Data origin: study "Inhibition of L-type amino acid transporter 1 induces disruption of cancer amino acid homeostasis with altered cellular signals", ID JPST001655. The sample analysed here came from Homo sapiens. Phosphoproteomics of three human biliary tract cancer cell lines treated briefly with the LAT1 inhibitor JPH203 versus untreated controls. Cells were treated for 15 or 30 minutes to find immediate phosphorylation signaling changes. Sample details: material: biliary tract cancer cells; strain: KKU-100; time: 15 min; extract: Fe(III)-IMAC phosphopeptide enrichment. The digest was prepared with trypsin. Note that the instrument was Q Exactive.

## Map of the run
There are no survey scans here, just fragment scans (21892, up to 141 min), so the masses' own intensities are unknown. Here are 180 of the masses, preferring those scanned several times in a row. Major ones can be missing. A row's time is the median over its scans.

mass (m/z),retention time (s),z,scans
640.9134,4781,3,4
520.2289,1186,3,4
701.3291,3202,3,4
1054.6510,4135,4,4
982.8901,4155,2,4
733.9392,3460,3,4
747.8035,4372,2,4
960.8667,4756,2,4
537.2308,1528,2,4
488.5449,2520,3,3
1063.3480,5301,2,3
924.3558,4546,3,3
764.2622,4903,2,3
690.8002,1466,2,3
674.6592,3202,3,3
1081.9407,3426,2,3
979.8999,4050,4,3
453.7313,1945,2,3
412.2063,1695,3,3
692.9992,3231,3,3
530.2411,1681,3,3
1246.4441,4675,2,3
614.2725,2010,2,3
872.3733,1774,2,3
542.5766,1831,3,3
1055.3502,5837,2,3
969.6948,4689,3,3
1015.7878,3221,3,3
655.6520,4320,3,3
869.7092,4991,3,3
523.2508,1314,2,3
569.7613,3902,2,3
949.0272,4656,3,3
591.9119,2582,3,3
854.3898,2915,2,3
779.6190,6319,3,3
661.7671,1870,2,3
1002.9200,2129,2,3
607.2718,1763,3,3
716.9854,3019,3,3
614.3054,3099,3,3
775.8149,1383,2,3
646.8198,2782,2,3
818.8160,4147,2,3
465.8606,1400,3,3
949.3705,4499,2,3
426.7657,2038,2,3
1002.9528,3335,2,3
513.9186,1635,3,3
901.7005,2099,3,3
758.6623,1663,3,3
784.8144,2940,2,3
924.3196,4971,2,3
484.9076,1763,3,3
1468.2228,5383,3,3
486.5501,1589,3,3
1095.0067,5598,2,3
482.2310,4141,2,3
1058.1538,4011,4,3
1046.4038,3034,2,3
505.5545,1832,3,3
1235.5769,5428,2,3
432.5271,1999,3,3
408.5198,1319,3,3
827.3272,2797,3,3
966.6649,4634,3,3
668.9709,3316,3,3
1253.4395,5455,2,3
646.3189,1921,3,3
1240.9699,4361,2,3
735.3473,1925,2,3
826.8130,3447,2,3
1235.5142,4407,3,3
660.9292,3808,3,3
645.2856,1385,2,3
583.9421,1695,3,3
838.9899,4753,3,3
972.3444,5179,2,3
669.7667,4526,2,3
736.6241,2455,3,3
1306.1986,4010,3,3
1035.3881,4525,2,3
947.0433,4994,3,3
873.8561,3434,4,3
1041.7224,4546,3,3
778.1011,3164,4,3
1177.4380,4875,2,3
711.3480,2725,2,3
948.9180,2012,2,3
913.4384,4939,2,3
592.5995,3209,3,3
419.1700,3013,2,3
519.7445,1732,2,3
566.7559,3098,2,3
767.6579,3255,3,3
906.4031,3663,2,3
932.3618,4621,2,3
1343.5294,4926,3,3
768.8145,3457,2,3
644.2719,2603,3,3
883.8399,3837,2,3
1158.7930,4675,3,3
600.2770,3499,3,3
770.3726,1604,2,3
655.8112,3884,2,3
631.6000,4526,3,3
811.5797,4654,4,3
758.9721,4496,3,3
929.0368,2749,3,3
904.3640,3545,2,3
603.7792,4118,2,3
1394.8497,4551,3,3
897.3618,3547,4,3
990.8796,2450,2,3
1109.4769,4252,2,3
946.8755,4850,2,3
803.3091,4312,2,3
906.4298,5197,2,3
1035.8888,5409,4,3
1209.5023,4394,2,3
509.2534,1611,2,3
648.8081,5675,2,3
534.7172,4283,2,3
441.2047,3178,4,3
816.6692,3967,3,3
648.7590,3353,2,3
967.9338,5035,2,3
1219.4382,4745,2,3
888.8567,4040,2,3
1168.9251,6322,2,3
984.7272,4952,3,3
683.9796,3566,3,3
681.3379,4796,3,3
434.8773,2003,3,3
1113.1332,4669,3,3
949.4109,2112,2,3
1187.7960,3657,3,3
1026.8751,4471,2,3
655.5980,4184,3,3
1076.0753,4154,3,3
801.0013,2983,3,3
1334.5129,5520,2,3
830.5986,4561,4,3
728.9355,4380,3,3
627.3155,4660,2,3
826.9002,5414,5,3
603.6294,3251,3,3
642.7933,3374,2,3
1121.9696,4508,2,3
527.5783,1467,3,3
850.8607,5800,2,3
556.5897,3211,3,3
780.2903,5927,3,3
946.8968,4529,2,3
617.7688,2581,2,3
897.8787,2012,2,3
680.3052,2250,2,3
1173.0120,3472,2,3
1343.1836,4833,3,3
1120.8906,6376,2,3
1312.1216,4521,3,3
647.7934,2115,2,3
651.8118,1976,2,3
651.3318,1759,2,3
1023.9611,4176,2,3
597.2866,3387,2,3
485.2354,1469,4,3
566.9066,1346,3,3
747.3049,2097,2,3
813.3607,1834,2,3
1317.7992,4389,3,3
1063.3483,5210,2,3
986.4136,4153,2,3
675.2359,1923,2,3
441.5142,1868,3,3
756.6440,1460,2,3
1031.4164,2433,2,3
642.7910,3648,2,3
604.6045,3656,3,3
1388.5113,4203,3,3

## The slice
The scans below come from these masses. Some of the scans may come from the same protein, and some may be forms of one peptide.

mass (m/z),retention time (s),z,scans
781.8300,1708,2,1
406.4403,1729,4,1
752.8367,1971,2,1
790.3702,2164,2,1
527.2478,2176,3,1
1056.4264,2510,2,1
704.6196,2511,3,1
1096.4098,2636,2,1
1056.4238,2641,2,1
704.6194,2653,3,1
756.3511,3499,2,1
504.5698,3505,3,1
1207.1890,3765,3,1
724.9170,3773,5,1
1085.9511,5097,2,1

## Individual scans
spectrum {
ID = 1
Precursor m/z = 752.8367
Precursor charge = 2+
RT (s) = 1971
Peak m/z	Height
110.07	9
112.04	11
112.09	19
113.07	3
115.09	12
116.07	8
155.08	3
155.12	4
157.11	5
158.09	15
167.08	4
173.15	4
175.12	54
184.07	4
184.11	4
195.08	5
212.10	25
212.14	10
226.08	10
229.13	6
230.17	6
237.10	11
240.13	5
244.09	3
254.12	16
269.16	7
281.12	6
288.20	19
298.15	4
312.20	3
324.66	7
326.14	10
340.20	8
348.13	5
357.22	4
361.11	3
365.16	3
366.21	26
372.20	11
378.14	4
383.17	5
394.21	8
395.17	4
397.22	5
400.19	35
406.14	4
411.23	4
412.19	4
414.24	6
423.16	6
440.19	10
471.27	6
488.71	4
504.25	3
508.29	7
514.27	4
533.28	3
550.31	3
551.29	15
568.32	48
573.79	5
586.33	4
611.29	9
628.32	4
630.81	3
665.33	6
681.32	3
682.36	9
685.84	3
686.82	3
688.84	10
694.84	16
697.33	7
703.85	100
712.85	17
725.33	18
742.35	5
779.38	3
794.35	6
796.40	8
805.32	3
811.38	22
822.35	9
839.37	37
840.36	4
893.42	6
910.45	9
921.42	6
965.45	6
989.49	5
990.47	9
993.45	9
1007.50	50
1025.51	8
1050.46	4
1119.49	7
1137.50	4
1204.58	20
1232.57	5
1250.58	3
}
Likeliest peptide: (+42.01)-SNRPNNNPGGS(+79.97)LR - secure
Source protein: E3 ubiquitin-protein ligase TRIP12 (TRIP12, Q14669)
Peak annotations: {"immonium R-NH3": 112.09, "internal PG": 155.08, "y1-H2O": 157.11, "y1-NH3": 158.09, "y1": 175.12, "internal PN-CO": 184.11, "internal PN": 212.10, "b2-H2O": 226.08, "b2": 244.09, "y2": 288.20, "internal PNN": 326.14, "y3-H3PO4": 357.22, "a3": 372.20, "b3-NH3": 383.17, "b3": 400.19, "y4-H3PO4": 414.24, "internal PNNN": 440.19, "y5-H3PO4": 471.27, "b9-NH3²⁺": 488.71, "y10-H3PO4²⁺": 504.25, "y6-H3PO4": 568.32, "b5": 611.29, "y7-H3PO4": 682.36, "a6": 697.33, "precursor-H3PO4²⁺": 703.85, "b6": 725.33, "y8-H3PO4": 796.40, "a7": 811.38, "b7-NH3": 822.35, "b7": 839.37, "y9-H3PO4": 910.45, "a9": 965.45, "b9": 993.45, "y10-H3PO4": 1007.50, "b10": 1050.46, "b11-H3PO4": 1119.49, "b12-H3PO4": 1232.57}

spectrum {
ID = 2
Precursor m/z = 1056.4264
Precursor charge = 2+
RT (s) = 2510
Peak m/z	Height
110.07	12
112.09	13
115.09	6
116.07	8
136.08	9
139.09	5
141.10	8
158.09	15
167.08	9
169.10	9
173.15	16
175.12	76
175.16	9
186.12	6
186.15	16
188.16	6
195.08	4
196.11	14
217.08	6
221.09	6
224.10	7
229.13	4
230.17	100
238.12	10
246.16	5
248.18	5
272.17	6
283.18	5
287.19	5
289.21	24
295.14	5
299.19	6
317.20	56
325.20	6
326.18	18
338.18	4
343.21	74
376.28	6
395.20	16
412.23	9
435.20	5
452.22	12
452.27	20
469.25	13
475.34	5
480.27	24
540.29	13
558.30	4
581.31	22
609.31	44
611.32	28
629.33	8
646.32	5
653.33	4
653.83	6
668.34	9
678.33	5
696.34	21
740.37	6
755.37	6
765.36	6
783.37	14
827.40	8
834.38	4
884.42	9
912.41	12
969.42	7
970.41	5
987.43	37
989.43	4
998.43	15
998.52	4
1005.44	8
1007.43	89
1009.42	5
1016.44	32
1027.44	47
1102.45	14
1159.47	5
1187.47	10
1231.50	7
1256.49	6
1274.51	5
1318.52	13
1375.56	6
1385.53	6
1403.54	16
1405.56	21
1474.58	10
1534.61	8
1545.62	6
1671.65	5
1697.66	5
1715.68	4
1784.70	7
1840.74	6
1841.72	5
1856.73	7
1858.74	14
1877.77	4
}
Likeliest peptide: (+229.16)-SYESSEDC(+57.02)SEAAGS(+79.97)PAR - secure
Source protein: RNA demethylase ALKBH5 (ALKBH5, Q6P6C2)
Peak annotations: {"immonium R-NH3": 112.09, "immonium Y": 136.08, "internal PA-CO": 141.10, "y1-NH3": 158.09, "internal PA": 169.10, "y1": 175.12, "internal ES": 217.08, "y2-NH3": 229.13, "whole tag": 230.17, "y2": 246.16, "a1": 289.21, "b1": 317.20, "y3-H2O": 325.20, "y3-NH3": 326.18, "y3": 343.21, "y4-H3PO4": 412.23, "a2": 452.27, "y5-H3PO4": 469.25, "b2": 480.27, "y6-H3PO4": 540.29, "a3": 581.31, "b3": 609.31, "y7-H3PO4": 611.32, "a4": 668.34, "b4-H2O": 678.33, "b4": 696.34, "y8-H3PO4": 740.37, "a5": 755.37, "b5-H2O": 765.36, "b5": 783.37, "y9-H3PO4": 827.40, "a6": 884.42, "b6": 912.41, "y10-H3PO4": 987.43, "precursor-H3PO4²⁺": 1007.43, "b7-H2O": 1009.42, "b7": 1027.44, "y11-H3PO4": 1102.45, "a8": 1159.47, "b8": 1187.47, "y12-H3PO4": 1231.50, "b9-H2O": 1256.49, "b9": 1274.51, "y13-H3PO4": 1318.52, "a10": 1375.56, "b10-H2O": 1385.53, "b10": 1403.54, "y14-H3PO4": 1405.56, "b11": 1474.58, "y15-H3PO4": 1534.61, "b12": 1545.62, "b14-H3PO4": 1671.65, "y16-H3PO4": 1697.66}

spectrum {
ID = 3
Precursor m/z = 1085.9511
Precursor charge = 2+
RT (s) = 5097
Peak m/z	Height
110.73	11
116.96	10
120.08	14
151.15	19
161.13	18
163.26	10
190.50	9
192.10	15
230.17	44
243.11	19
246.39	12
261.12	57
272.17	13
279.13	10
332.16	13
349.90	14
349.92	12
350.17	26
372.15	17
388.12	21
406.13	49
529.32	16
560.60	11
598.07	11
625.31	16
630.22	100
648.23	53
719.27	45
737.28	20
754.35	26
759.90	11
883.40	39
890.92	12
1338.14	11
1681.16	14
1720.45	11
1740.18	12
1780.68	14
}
Likeliest peptide: (+229.16)-M(+15.99)ELPS(+79.97)PES(+79.97)EEVHEPR - uncertain
Source protein: Zinc finger protein 623 (ZNF623, O75123), if the peptide is right
Peak annotations: {"whole tag": 230.17, "y2": 272.17, "b5": 883.40}

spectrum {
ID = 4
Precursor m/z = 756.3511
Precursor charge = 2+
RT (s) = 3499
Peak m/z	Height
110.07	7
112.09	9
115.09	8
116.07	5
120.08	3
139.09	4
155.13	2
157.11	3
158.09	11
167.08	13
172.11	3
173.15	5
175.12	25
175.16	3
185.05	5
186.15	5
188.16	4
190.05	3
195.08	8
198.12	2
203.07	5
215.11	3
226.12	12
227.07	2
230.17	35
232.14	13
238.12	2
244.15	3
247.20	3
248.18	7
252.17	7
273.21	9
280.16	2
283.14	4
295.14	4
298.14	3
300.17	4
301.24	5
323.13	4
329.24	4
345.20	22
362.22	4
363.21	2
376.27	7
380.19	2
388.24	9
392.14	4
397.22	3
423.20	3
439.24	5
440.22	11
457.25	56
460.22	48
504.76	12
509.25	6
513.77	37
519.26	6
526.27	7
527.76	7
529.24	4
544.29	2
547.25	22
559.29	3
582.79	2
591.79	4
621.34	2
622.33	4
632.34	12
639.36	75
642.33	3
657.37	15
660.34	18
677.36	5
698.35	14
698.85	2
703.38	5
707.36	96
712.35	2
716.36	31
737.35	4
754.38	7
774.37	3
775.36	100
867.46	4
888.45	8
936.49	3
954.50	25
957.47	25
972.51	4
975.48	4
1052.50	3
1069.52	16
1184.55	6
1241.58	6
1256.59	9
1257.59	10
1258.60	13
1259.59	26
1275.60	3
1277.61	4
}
Likeliest peptide: (+229.16)-DDSLDLS(+79.97)PQGR - secure
Source protein: E3 ubiquitin-protein ligase TRIP12 (TRIP12, Q14669)
Peak annotations: {"immonium R-NH3": 112.09, "y1-H2O": 157.11, "y1-NH3": 158.09, "y1": 175.12, "internal DS-H2O": 185.05, "internal PQ-CO": 198.12, "internal DS": 203.07, "y2-NH3": 215.11, "internal PQ": 226.12, "whole tag": 230.17, "y2": 232.14, "internal PQG": 283.14, "b1": 345.20, "y4-H2O": 439.24, "y4-NH3": 440.22, "y4": 457.25, "b2": 460.22, "a3": 519.26, "y5-H3PO4": 526.27, "b3-H2O": 529.24, "b3": 547.25, "a4": 632.34, "y6-H3PO4": 639.36, "b4-H2O": 642.33, "b4": 660.34, "precursor-H3PO4²⁺": 707.36, "y7-H3PO4": 754.38, "b5": 775.36, "y8-H3PO4": 867.46, "b6": 888.45, "y9-H3PO4": 954.50, "b7-H3PO4": 957.47, "y10-H3PO4": 1069.52}

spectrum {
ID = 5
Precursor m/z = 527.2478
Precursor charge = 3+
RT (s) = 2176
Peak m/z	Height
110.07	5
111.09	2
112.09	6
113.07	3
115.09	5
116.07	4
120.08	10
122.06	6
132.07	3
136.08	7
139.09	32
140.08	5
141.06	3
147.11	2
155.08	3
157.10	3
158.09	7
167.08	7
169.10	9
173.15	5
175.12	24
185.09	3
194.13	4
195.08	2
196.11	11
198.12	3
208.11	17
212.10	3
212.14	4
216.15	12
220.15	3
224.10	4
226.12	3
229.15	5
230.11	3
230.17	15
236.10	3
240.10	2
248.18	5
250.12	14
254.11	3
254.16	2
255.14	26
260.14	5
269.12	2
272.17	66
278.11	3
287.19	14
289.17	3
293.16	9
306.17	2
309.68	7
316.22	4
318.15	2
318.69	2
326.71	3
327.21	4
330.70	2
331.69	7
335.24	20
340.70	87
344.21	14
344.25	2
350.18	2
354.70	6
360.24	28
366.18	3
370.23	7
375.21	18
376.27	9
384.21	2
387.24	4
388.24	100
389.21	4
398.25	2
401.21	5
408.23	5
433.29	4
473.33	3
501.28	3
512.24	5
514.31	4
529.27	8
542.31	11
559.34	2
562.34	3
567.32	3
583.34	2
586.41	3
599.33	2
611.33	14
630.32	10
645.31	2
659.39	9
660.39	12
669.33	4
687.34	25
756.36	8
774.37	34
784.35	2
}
Likeliest peptide: (+229.16)-GTPGS(+79.97)PSGTQEPR - secure
Source protein: snRNA-activating protein complex subunit 4 (SNAPC4, Q5SXM2)
Peak annotations: {"immonium R-NH3": 112.09, "internal PG": 155.08, "internal PS-CO": 157.10, "y1-NH3": 158.09, "internal PS-H2O": 167.08, "y1": 175.12, "internal PS": 185.09, "internal TQ-H2O": 212.10, "internal TQ": 230.11, "whole tag": 230.17, "y2-H2O": 254.16, "y2-NH3": 255.14, "y2": 272.17, "b1": 287.19, "a2": 360.24, "b2-H2O": 370.23, "b2": 388.24, "y3": 401.21, "y4-NH3": 512.24, "a4": 514.31, "y4": 529.27, "b4": 542.31, "b5-H3PO4": 611.33, "y5": 630.32, "y6-H2O": 669.33, "y6": 687.34, "y7-H2O": 756.36, "y7": 774.37}

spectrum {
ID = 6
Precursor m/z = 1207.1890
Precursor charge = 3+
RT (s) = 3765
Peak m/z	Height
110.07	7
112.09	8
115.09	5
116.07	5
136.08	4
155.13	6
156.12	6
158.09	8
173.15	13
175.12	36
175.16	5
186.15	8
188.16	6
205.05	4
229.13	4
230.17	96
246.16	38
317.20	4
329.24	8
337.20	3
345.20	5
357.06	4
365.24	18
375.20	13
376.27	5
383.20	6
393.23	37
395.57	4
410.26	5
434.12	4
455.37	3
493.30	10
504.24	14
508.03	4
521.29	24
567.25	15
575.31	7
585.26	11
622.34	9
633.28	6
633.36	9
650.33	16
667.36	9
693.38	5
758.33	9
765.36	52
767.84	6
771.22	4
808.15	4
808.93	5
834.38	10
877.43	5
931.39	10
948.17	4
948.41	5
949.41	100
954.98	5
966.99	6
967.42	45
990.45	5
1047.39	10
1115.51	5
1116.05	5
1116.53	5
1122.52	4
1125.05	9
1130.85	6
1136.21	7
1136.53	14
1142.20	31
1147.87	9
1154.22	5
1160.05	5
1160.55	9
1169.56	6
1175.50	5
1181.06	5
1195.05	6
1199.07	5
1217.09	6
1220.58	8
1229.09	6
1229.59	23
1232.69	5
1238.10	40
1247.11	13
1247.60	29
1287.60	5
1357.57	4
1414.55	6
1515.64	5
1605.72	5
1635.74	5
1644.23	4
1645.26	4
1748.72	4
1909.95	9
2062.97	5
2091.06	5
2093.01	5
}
Likeliest peptide: (+229.16)-YQEDS(+79.97)DPERS(+79.97)DYEEQQLQK(+229.16)EEEAR - secure
Source protein: RNA demethylase ALKBH5 (ALKBH5, Q6P6C2)
Peak annotations: {"immonium R-NH3": 112.09, "immonium Y": 136.08, "y1-NH3": 158.09, "y1": 175.12, "y2-NH3": 229.13, "whole tag": 230.17, "y2": 246.16, "a1": 365.24, "y3": 375.20, "internal PER": 383.20, "b1": 393.23, "a2": 493.30, "y4": 504.24, "b2": 521.29, "a3": 622.34, "y5": 633.28, "b3": 650.33, "b4": 765.36, "y11²⁺": 808.93, "b5-H3PO4": 834.38, "b6-H3PO4": 949.41, "y13²⁺": 954.98, "b6": 1047.39, "y16-H3PO4²⁺": 1125.05, "b8-H3PO4": 1175.50, "y18-H3PO4²⁺": 1238.10, "y15-H3PO4": 2093.01}

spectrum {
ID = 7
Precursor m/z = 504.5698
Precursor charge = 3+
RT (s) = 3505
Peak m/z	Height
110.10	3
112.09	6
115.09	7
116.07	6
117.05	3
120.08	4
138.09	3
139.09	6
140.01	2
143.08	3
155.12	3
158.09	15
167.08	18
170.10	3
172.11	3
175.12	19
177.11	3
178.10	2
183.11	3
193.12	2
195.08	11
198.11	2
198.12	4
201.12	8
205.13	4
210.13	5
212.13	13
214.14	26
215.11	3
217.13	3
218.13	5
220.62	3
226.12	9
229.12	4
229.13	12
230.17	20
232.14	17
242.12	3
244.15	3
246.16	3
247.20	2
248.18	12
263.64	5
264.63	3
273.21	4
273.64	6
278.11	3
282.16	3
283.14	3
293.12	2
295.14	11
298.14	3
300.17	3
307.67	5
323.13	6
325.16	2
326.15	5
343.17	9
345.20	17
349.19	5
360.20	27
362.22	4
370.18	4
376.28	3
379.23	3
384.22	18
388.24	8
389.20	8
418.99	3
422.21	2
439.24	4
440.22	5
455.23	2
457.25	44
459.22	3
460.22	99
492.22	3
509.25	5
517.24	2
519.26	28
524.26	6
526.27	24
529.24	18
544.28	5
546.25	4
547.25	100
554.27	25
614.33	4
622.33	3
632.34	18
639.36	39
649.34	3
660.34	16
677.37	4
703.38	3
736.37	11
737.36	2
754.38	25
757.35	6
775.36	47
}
Same neutral mass as scan 4, in a different charge state and at about the same time. Recurring here: scan 4's b1, b2, b3, b4, b5, y1, y2 and y4.
Likeliest peptide: (+229.16)-DDSLDLS(+79.97)PQGR - secure
Source protein: E3 ubiquitin-protein ligase TRIP12 (TRIP12, Q14669)
Peak annotations: {"immonium R-NH3": 112.09, "y1-NH3": 158.09, "y1": 175.12, "internal SL-H2O": 183.11, "internal PQ-CO": 198.12, "internal SL": 201.12, "y2-NH3": 215.11, "y4-NH3²⁺": 220.62, "internal PQ": 226.12, "internal LD": 229.12, "y4²⁺": 229.13, "whole tag": 230.17, "y2": 232.14, "y5-H3PO4²⁺": 263.64, "internal PQG": 283.14, "y3-NH3": 343.17, "b1": 345.20, "y3": 360.20, "y4-H2O": 439.24, "y4-NH3": 440.22, "y4": 457.25, "b2": 460.22, "a3": 519.26, "y5-H3PO4": 526.27, "b3-H2O": 529.24, "b3": 547.25, "a4": 632.34, "y6-H3PO4": 639.36, "b4": 660.34, "y7-H3PO4": 754.38, "b5-H2O": 757.35, "b5": 775.36}

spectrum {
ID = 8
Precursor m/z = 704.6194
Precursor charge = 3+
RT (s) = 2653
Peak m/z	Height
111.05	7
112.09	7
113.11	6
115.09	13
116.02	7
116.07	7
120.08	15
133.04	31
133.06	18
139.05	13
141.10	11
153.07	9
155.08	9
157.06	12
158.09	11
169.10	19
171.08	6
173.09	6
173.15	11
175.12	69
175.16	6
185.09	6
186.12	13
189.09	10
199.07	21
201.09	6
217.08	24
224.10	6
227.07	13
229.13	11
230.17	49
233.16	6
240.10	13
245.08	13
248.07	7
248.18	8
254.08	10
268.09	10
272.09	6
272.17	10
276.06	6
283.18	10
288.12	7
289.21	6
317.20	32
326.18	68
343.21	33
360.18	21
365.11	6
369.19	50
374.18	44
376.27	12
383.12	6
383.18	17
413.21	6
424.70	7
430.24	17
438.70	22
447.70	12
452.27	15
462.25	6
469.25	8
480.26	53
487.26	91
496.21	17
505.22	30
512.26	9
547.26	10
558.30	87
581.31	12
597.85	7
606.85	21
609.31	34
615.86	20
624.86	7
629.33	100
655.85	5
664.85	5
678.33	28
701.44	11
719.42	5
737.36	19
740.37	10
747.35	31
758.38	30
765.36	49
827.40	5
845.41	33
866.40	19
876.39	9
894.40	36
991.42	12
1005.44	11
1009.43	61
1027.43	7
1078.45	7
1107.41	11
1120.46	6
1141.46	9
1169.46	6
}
The same neutral mass as scan 2, in a different charge state, but 2 min later. A modification may sit on another residue here, which would move the fragments between the two sites. Recurring here: that scan's b1, b2, b3, y1 and y3.
Likeliest peptide: (+229.16)-SYES(+79.97)SEDC(+57.02)SEAAGSPAR - favoured; alternatively (+229.16)-SYESS(+79.97)EDC(+57.02)SEAAGSPAR - outside chance
Source protein: RNA demethylase ALKBH5 (ALKBH5, Q6P6C2)
Peak annotations under the best match: {"immonium R-NH3": 112.09, "immonium C(cam)": 133.04, "internal PA-CO": 141.10, "y1-NH3": 158.09, "internal PA": 169.10, "internal EA-CO": 173.09, "y1": 175.12, "internal SP": 185.09, "internal SE-CO": 189.09, "internal SE-H2O": 199.07, "internal EA": 201.09, "internal SE": 217.08, "internal ED-H2O": 227.07, "y2-NH3": 229.13, "whole tag": 230.17, "internal ED": 245.08, "internal C(+57.02)S": 248.07, "internal DC(+57.02)": 276.06, "internal SEA": 288.12, "a1": 289.21, "b1": 317.20, "y3-NH3": 326.18, "y3": 343.21, "y4-NH3": 413.21, "y4": 430.24, "a2": 452.27, "b2-H2O": 462.25, "y5-H2O": 469.25, "b2": 480.26, "y5": 487.26, "y6": 558.30, "a3": 581.31, "b3": 609.31, "y7": 629.33, "b4-H3PO4": 678.33, "y8-H2O": 740.37, "y8": 758.38, "b5-H3PO4": 765.36, "y9-H2O": 827.40, "y9": 845.41, "b6-H3PO4": 894.40, "y10": 1005.44, "b7-H3PO4": 1009.43, "b7": 1107.41, "y11": 1120.46, "b8-H3PO4": 1169.46}

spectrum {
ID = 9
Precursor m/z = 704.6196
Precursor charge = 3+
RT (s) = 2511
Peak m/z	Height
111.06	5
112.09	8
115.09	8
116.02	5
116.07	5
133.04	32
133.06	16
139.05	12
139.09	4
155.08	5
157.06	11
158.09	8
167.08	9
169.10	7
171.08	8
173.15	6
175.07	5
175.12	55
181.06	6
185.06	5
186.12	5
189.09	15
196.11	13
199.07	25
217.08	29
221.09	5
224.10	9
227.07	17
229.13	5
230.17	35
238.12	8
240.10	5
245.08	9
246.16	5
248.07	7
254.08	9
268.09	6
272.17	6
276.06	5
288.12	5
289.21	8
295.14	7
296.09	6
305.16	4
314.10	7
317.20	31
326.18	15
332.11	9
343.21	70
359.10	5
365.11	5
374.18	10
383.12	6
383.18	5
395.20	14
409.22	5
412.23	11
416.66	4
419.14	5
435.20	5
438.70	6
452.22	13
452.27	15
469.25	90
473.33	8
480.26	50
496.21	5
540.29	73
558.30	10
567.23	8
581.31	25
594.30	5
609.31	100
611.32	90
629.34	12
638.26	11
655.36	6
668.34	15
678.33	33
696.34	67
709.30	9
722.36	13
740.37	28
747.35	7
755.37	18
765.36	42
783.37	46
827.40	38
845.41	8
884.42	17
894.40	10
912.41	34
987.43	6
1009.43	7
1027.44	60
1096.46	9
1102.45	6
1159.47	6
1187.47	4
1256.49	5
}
The same neutral mass as scan 2, at another charge and at about the same time. Recurring here: scan 2's b4, b5, b6, b7, b8, y1, y2 and y3.
Likeliest peptide: (+229.16)-SYESSEDC(+57.02)SEAAGS(+79.97)PAR - secure
Source protein: RNA demethylase ALKBH5 (ALKBH5, Q6P6C2)
Peak annotations: {"immonium R-NH3": 112.09, "immonium C(cam)": 133.04, "internal SS-H2O": 157.06, "y1-NH3": 158.09, "internal PA": 169.10, "internal SS": 175.07, "y1": 175.12, "internal ES-CO": 189.09, "internal ES-H2O": 199.07, "internal ES": 217.08, "internal ED-H2O": 227.07, "y2-NH3": 229.13, "whole tag": 230.17, "internal ED": 245.08, "y2": 246.16, "internal C(+57.02)S": 248.07, "internal DC(+57.02)": 276.06, "internal SEA": 288.12, "a1": 289.21, "internal SED-H2O": 314.10, "b1": 317.20, "y3-NH3": 326.18, "internal SED": 332.11, "y3": 343.21, "y4-H3PO4": 412.23, "internal SSED": 419.14, "a2": 452.27, "y5-H3PO4": 469.25, "b2": 480.26, "y6-H3PO4": 540.29, "y5": 567.23, "a3": 581.31, "b3": 609.31, "y7-H3PO4": 611.32, "y6": 638.26, "a4": 668.34, "b4-H2O": 678.33, "b4": 696.34, "y7": 709.30, "y8-H3PO4": 740.37, "a5": 755.37, "b5-H2O": 765.36, "b5": 783.37, "y9-H3PO4": 827.40, "a6": 884.42, "b6-H2O": 894.40, "b6": 912.41, "y10-H3PO4": 987.43, "b7-H2O": 1009.43, "b7": 1027.44, "y11-H3PO4": 1102.45, "a8": 1159.47, "b8": 1187.47, "b9-H2O": 1256.49}

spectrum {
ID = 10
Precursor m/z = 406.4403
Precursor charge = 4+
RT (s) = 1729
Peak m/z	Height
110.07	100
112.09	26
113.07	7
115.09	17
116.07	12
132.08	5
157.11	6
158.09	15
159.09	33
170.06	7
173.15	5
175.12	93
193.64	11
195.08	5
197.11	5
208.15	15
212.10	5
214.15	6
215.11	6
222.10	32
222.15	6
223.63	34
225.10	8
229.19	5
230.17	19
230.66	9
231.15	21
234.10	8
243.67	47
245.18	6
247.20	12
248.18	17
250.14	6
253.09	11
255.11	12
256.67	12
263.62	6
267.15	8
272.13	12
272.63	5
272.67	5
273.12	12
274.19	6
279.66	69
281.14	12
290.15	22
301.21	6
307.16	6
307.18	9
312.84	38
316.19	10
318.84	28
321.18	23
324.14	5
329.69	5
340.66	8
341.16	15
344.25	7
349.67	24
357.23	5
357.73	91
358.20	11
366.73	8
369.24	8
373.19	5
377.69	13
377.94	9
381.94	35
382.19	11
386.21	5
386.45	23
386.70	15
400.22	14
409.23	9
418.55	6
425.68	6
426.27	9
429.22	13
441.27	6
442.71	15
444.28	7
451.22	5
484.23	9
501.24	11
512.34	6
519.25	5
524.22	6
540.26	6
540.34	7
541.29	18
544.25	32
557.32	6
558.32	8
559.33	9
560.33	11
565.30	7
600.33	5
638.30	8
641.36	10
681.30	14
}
Likeliest peptide: (+229.16)-RGDT(+79.97)WHDRDR - secure
Source protein: Nuclear RNA export factor 1 (NXF1, Q9UBU9)
Peak annotations: {"immonium H": 110.07, "immonium R-NH3": 112.09, "y1-H2O": 157.11, "y1-NH3": 158.09, "immonium W": 159.09, "y1": 175.12, "b1²⁺": 193.64, "y3-NH3²⁺": 215.11, "b2²⁺": 222.15, "y3²⁺": 223.63, "whole tag": 230.17, "internal HD": 253.09, "y2-H2O": 272.13, "y4-NH3²⁺": 272.63, "y2-NH3": 273.12, "b3²⁺": 279.66, "y4²⁺": 281.14, "y2": 290.15, "b4-H3PO4²⁺": 321.18, "internal WH": 324.14, "y5-H2O²⁺": 340.66, "y5-NH3²⁺": 341.16, "y5²⁺": 349.67, "precursor-H3PO4⁴⁺": 381.94, "b2-NH3": 426.27, "y3-NH3": 429.22, "y6²⁺": 442.71, "y7-H3PO4²⁺": 484.23, "internal HDRD": 524.22, "b7-H3PO4²⁺": 540.26, "b3-NH3": 541.29, "y4-NH3": 544.25, "b3": 558.32, "b4-H3PO4": 641.36, "y5-NH3": 681.30}

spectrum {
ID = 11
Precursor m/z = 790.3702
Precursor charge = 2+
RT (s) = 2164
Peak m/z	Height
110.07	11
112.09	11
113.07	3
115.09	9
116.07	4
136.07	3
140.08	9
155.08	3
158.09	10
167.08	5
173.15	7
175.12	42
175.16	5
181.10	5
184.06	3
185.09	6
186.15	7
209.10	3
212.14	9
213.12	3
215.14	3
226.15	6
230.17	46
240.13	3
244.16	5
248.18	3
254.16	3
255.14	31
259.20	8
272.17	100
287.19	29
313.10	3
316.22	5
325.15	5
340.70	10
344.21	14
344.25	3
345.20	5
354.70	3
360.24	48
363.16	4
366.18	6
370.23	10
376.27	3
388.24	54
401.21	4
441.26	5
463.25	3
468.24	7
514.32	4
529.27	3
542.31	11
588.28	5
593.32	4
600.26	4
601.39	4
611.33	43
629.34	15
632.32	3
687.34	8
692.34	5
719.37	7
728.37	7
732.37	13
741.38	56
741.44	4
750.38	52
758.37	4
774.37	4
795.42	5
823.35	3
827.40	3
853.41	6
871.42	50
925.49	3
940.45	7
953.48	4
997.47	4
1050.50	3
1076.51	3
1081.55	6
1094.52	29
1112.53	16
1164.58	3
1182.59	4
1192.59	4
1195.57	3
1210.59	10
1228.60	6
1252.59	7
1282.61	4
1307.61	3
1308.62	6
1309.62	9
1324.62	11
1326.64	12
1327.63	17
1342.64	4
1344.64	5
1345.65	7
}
Same neutral mass as scan 5, in a different charge state and at about the same time. The peaks in common include that scan's b2, b4, y1, y2, y3, y4, y6 and y7.
Likeliest peptide: (+229.16)-GTPGS(+79.97)PSGTQEPR - secure
Source protein: snRNA-activating protein complex subunit 4 (SNAPC4, Q5SXM2)
Peak annotations: {"immonium R-NH3": 112.09, "internal PG": 155.08, "y1-NH3": 158.09, "internal PS-H2O": 167.08, "y1": 175.12, "internal PS": 185.09, "whole tag": 230.17, "y2-H2O": 254.16, "y2-NH3": 255.14, "a1": 259.20, "y2": 272.17, "b1": 287.19, "a2": 360.24, "b2-H2O": 370.23, "b2": 388.24, "y3": 401.21, "a4": 514.32, "y4": 529.27, "b4": 542.31, "internal PSGTQE": 600.26, "b5-H3PO4": 611.33, "y6": 687.34, "precursor-H3PO4²⁺": 741.38, "y7": 774.37, "b7-H3PO4": 795.42, "y8-H2O": 853.41, "y8": 871.42, "y9-H3PO4": 940.45, "b9-H3PO4": 953.48, "y10-H3PO4": 997.47, "b10-H3PO4": 1081.55, "y11-H3PO4": 1094.52, "y12-H3PO4": 1195.57, "b11-H3PO4": 1210.59}

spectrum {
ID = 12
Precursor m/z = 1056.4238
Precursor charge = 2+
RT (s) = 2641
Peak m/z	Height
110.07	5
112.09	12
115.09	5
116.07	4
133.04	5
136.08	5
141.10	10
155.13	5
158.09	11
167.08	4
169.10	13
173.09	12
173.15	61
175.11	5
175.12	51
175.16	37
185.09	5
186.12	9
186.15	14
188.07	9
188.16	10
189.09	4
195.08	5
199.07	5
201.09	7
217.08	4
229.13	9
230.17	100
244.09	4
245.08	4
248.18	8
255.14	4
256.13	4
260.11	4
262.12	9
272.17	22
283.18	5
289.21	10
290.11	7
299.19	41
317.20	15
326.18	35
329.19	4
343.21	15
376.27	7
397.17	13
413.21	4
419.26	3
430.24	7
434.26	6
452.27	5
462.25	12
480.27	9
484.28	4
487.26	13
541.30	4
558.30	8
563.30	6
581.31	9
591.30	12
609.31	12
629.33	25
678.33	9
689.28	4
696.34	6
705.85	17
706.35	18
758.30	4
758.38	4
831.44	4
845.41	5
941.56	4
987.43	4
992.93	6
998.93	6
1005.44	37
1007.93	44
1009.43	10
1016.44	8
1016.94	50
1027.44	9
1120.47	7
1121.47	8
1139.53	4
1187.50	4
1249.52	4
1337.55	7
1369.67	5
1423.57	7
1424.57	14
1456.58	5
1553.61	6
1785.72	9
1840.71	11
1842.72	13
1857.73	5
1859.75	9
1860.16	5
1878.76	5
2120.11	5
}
Likeliest peptide: (+229.16)-S(+79.97)YESSEDC(+57.02)SEAAGSPAR - probable
Source protein: RNA demethylase ALKBH5 (ALKBH5, Q6P6C2)
Peak annotations: {"immonium R-NH3": 112.09, "immonium C(cam)": 133.04, "immonium Y": 136.08, "y1-NH3": 158.09, "y1": 175.12, "y2-NH3": 229.13, "whole tag": 230.17, "internal SPA": 256.13, "y3-NH3": 326.18, "y3": 343.21, "b1": 397.17, "y4-NH3": 413.21, "y4": 430.24, "b2-H3PO4": 462.25, "y5": 487.26, "y6": 558.30, "b3-H3PO4": 591.30, "y7": 629.33, "b4-H3PO4": 678.33, "b3": 689.28, "b4-H2O": 758.30, "y8": 758.38, "y9": 845.41, "y10-H2O": 987.43, "y10": 1005.44, "b7-H3PO4": 1009.43, "y11": 1120.47, "y11 M+1": 1121.47, "y12": 1249.52, "y14": 1423.57, "b11-H3PO4": 1456.58}

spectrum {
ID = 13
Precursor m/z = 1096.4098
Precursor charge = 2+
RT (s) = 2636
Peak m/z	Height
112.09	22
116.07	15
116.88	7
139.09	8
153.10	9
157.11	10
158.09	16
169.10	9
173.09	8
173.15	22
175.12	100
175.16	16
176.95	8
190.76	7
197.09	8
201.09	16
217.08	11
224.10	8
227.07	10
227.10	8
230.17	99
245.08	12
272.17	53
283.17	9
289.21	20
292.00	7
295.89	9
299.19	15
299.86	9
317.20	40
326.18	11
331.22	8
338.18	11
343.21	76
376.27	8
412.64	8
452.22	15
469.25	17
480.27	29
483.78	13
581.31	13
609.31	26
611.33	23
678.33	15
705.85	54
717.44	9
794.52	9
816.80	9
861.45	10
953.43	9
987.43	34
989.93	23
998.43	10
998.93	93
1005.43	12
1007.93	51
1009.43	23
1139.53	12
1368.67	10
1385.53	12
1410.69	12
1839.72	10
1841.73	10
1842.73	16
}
Against scan 2, the neutral mass is about 79.97 Da heavier. Recurring here: that scan's b1, b2, b3, y1 and y3.
Likeliest peptide: (+229.16)-SYES(+79.97)SEDC(+57.02)SEAAGS(+79.97)PAR - favoured; alternatively (+229.16)-SYESS(+79.97)EDC(+57.02)SEAAGS(+79.97)PAR - outside chance
Source protein: RNA demethylase ALKBH5 (ALKBH5, Q6P6C2)
Peak annotations under the best match: {"immonium R-NH3": 112.09, "y1-H2O": 157.11, "y1-NH3": 158.09, "y1": 175.12, "whole tag": 230.17, "a1": 289.21, "b1": 317.20, "y3-NH3": 326.18, "y3": 343.21, "y5-H3PO4": 469.25, "b2": 480.27, "a3": 581.31, "b3": 609.31, "y7-H3PO4": 611.33, "b4-H3PO4": 678.33, "y10-H3PO4": 987.43, "b7-H3PO4": 1009.43, "b10-H3PO4": 1385.53}

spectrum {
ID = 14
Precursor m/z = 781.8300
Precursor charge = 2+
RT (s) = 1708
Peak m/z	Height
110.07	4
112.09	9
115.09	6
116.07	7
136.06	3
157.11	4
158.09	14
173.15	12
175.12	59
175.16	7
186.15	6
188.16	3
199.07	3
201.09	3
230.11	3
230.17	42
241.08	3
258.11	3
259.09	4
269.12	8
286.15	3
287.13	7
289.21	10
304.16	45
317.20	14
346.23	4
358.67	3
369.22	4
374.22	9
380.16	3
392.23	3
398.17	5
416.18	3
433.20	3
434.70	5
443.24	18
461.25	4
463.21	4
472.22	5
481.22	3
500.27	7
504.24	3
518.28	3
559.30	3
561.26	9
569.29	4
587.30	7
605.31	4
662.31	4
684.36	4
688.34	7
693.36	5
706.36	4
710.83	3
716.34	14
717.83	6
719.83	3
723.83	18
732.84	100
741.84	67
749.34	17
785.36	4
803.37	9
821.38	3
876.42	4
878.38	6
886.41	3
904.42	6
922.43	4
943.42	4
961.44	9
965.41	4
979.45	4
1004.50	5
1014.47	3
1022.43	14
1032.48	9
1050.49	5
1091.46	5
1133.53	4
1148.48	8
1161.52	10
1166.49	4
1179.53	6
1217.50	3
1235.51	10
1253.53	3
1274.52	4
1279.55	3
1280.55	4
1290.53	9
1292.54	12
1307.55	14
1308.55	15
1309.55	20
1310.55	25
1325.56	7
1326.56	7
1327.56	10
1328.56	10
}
Likeliest peptide: (+229.16)-SGS(+79.97)GSESTGAEER - probable; alternatively (+229.16)-SGSGS(+79.97)ESTGAEER - outside chance
Source protein: E3 ubiquitin-protein ligase TRIP12 (TRIP12, Q14669)
Peak annotations under the best match: {"immonium R-NH3": 112.09, "y1-H2O": 157.11, "y1-NH3": 158.09, "y1": 175.12, "internal AE": 201.09, "internal TGA": 230.11, "whole tag": 230.17, "internal EE-H2O": 241.08, "internal GAE": 258.11, "internal EE": 259.09, "y2-H2O": 286.15, "y2-NH3": 287.13, "a1": 289.21, "y2": 304.16, "b1": 317.20, "a2": 346.23, "b2": 374.22, "y3-NH3": 416.18, "y3": 433.20, "b3-H3PO4": 443.24, "b4-H3PO4": 500.27, "y4": 504.24, "y5": 561.26, "b5-H3PO4": 587.30, "y6": 662.31, "b6-H3PO4": 716.34, "precursor-H3PO4²⁺": 732.84, "y7": 749.34, "b7-H3PO4": 803.37, "y8": 878.38, "b8-H3PO4": 904.42, "b9-H3PO4": 961.44, "y9": 965.41, "y10": 1022.43, "b10-H3PO4": 1032.48, "y11-H3PO4": 1091.46, "y12-H3PO4": 1148.48, "b11-H3PO4": 1161.52}

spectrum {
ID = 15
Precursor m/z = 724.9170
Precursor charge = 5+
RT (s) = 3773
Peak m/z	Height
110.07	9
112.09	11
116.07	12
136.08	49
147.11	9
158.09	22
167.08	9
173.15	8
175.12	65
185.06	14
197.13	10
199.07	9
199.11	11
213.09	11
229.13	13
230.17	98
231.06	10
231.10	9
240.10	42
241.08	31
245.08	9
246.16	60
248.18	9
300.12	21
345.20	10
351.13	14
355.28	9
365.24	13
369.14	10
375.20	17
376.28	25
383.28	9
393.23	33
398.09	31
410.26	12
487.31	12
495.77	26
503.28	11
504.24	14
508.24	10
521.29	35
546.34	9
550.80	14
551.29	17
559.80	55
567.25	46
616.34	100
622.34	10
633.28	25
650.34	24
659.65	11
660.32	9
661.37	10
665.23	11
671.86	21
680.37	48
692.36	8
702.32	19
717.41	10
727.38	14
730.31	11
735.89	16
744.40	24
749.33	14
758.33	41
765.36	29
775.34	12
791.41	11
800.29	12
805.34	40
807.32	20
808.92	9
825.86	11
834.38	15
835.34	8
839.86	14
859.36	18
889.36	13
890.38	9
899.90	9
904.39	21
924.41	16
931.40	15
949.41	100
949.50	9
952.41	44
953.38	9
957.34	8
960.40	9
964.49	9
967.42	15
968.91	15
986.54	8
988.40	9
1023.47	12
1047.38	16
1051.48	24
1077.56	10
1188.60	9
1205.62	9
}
Likeliest peptide: (+229.16)-YQEDS(+79.97)DPERS(+79.97)DYEEQQLQK(+229.16)EEEAR as its M+1 isotope - probable
Source protein: RNA demethylase ALKBH5 (ALKBH5, Q6P6C2)
Peak annotations: {"immonium R-NH3": 112.09, "immonium Y": 136.08, "y1-NH3": 158.09, "y1": 175.12, "internal DP": 213.09, "y2-NH3": 229.13, "whole tag": 230.17, "internal ED": 245.08, "y2": 246.16, "a1": 365.24, "y3": 375.20, "b1": 393.23, "internal K(+229.16)E": 487.31, "y6²⁺": 495.77, "b2-H2O": 503.28, "y4": 504.24, "b2": 521.29, "y7-H2O²⁺": 550.80, "y7-NH3²⁺": 551.29, "y7²⁺": 559.80, "y8²⁺": 616.34, "a3": 622.34, "y5": 633.28, "b3": 650.34, "internal PERS(+79.97)D": 665.23, "y9-NH3²⁺": 671.86, "y9²⁺": 680.37, "y10-NH3²⁺": 735.89, "y10²⁺": 744.40, "b4": 765.36, "b11-H3PO4²⁺": 807.32, "y11²⁺": 808.92, "b5-H3PO4": 834.38, "b6-H3PO4": 949.41, "y20³⁺": 952.41, "b13-H3PO4²⁺": 953.38, "b6": 1047.38}

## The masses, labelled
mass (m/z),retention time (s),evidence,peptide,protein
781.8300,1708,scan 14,(+229.16)-SGS(+79.97)GSESTGAEER (site uncertain),TRIP12
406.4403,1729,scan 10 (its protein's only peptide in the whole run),(+229.16)-RGDT(+79.97)WHDRDR,NXF1 (rests on one peptide)
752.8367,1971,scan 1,(+42.01)-SNRPNNNPGGS(+79.97)LR,TRIP12
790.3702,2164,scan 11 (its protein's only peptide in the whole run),(+229.16)-GTPGS(+79.97)PSGTQEPR,SNAPC4 (rests on one peptide)
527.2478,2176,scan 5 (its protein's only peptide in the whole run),(+229.16)-GTPGS(+79.97)PSGTQEPR,SNAPC4 (rests on one peptide)
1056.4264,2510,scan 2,(+229.16)-SYESSEDC(+57.02)SEAAGS(+79.97)PAR,ALKBH5
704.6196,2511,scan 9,(+229.16)-SYESSEDC(+57.02)SEAAGS(+79.97)PAR,ALKBH5
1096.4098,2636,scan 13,(+229.16)-SYES(+79.97)SEDC(+57.02)SEAAGS(+79.97)PAR (site uncertain),ALKBH5
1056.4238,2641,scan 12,(+229.16)-S(+79.97)YESSEDC(+57.02)SEAAGSPAR,ALKBH5
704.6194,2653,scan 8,(+229.16)-SYES(+79.97)SEDC(+57.02)SEAAGSPAR (site uncertain),ALKBH5
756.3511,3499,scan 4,(+229.16)-DDSLDLS(+79.97)PQGR,TRIP12
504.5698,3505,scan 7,(+229.16)-DDSLDLS(+79.97)PQGR,TRIP12
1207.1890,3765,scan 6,(+229.16)-YQEDS(+79.97)DPERS(+79.97)DYEEQQLQK(+229.16)EEEAR,ALKBH5
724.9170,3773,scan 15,(+229.16)-YQEDS(+79.97)DPERS(+79.97)DYEEQQLQK(+229.16)EEEAR as its M+1 isotope,ALKBH5
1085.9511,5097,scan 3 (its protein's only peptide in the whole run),(+229.16)-M(+15.99)ELPS(+79.97)PES(+79.97)EEVHEPR (only a guess),"ZNF623, if the peptide is right (rests on one peptide)"

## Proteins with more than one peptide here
- Scans 1, 4, 7 and 14: 3 peptides of E3 ubiquitin-protein ligase TRIP12 (TRIP12, Q14669). These scans cover residues 2-14, 159-171 and 985-995 of its 1992 residues.
- Scans 2, 6, 8, 9, 12, 13 and 15: 2 peptides of RNA demethylase ALKBH5 (ALKBH5, Q6P6C2). These scans cover residues 60-83 and 371-387 of its 394 residues.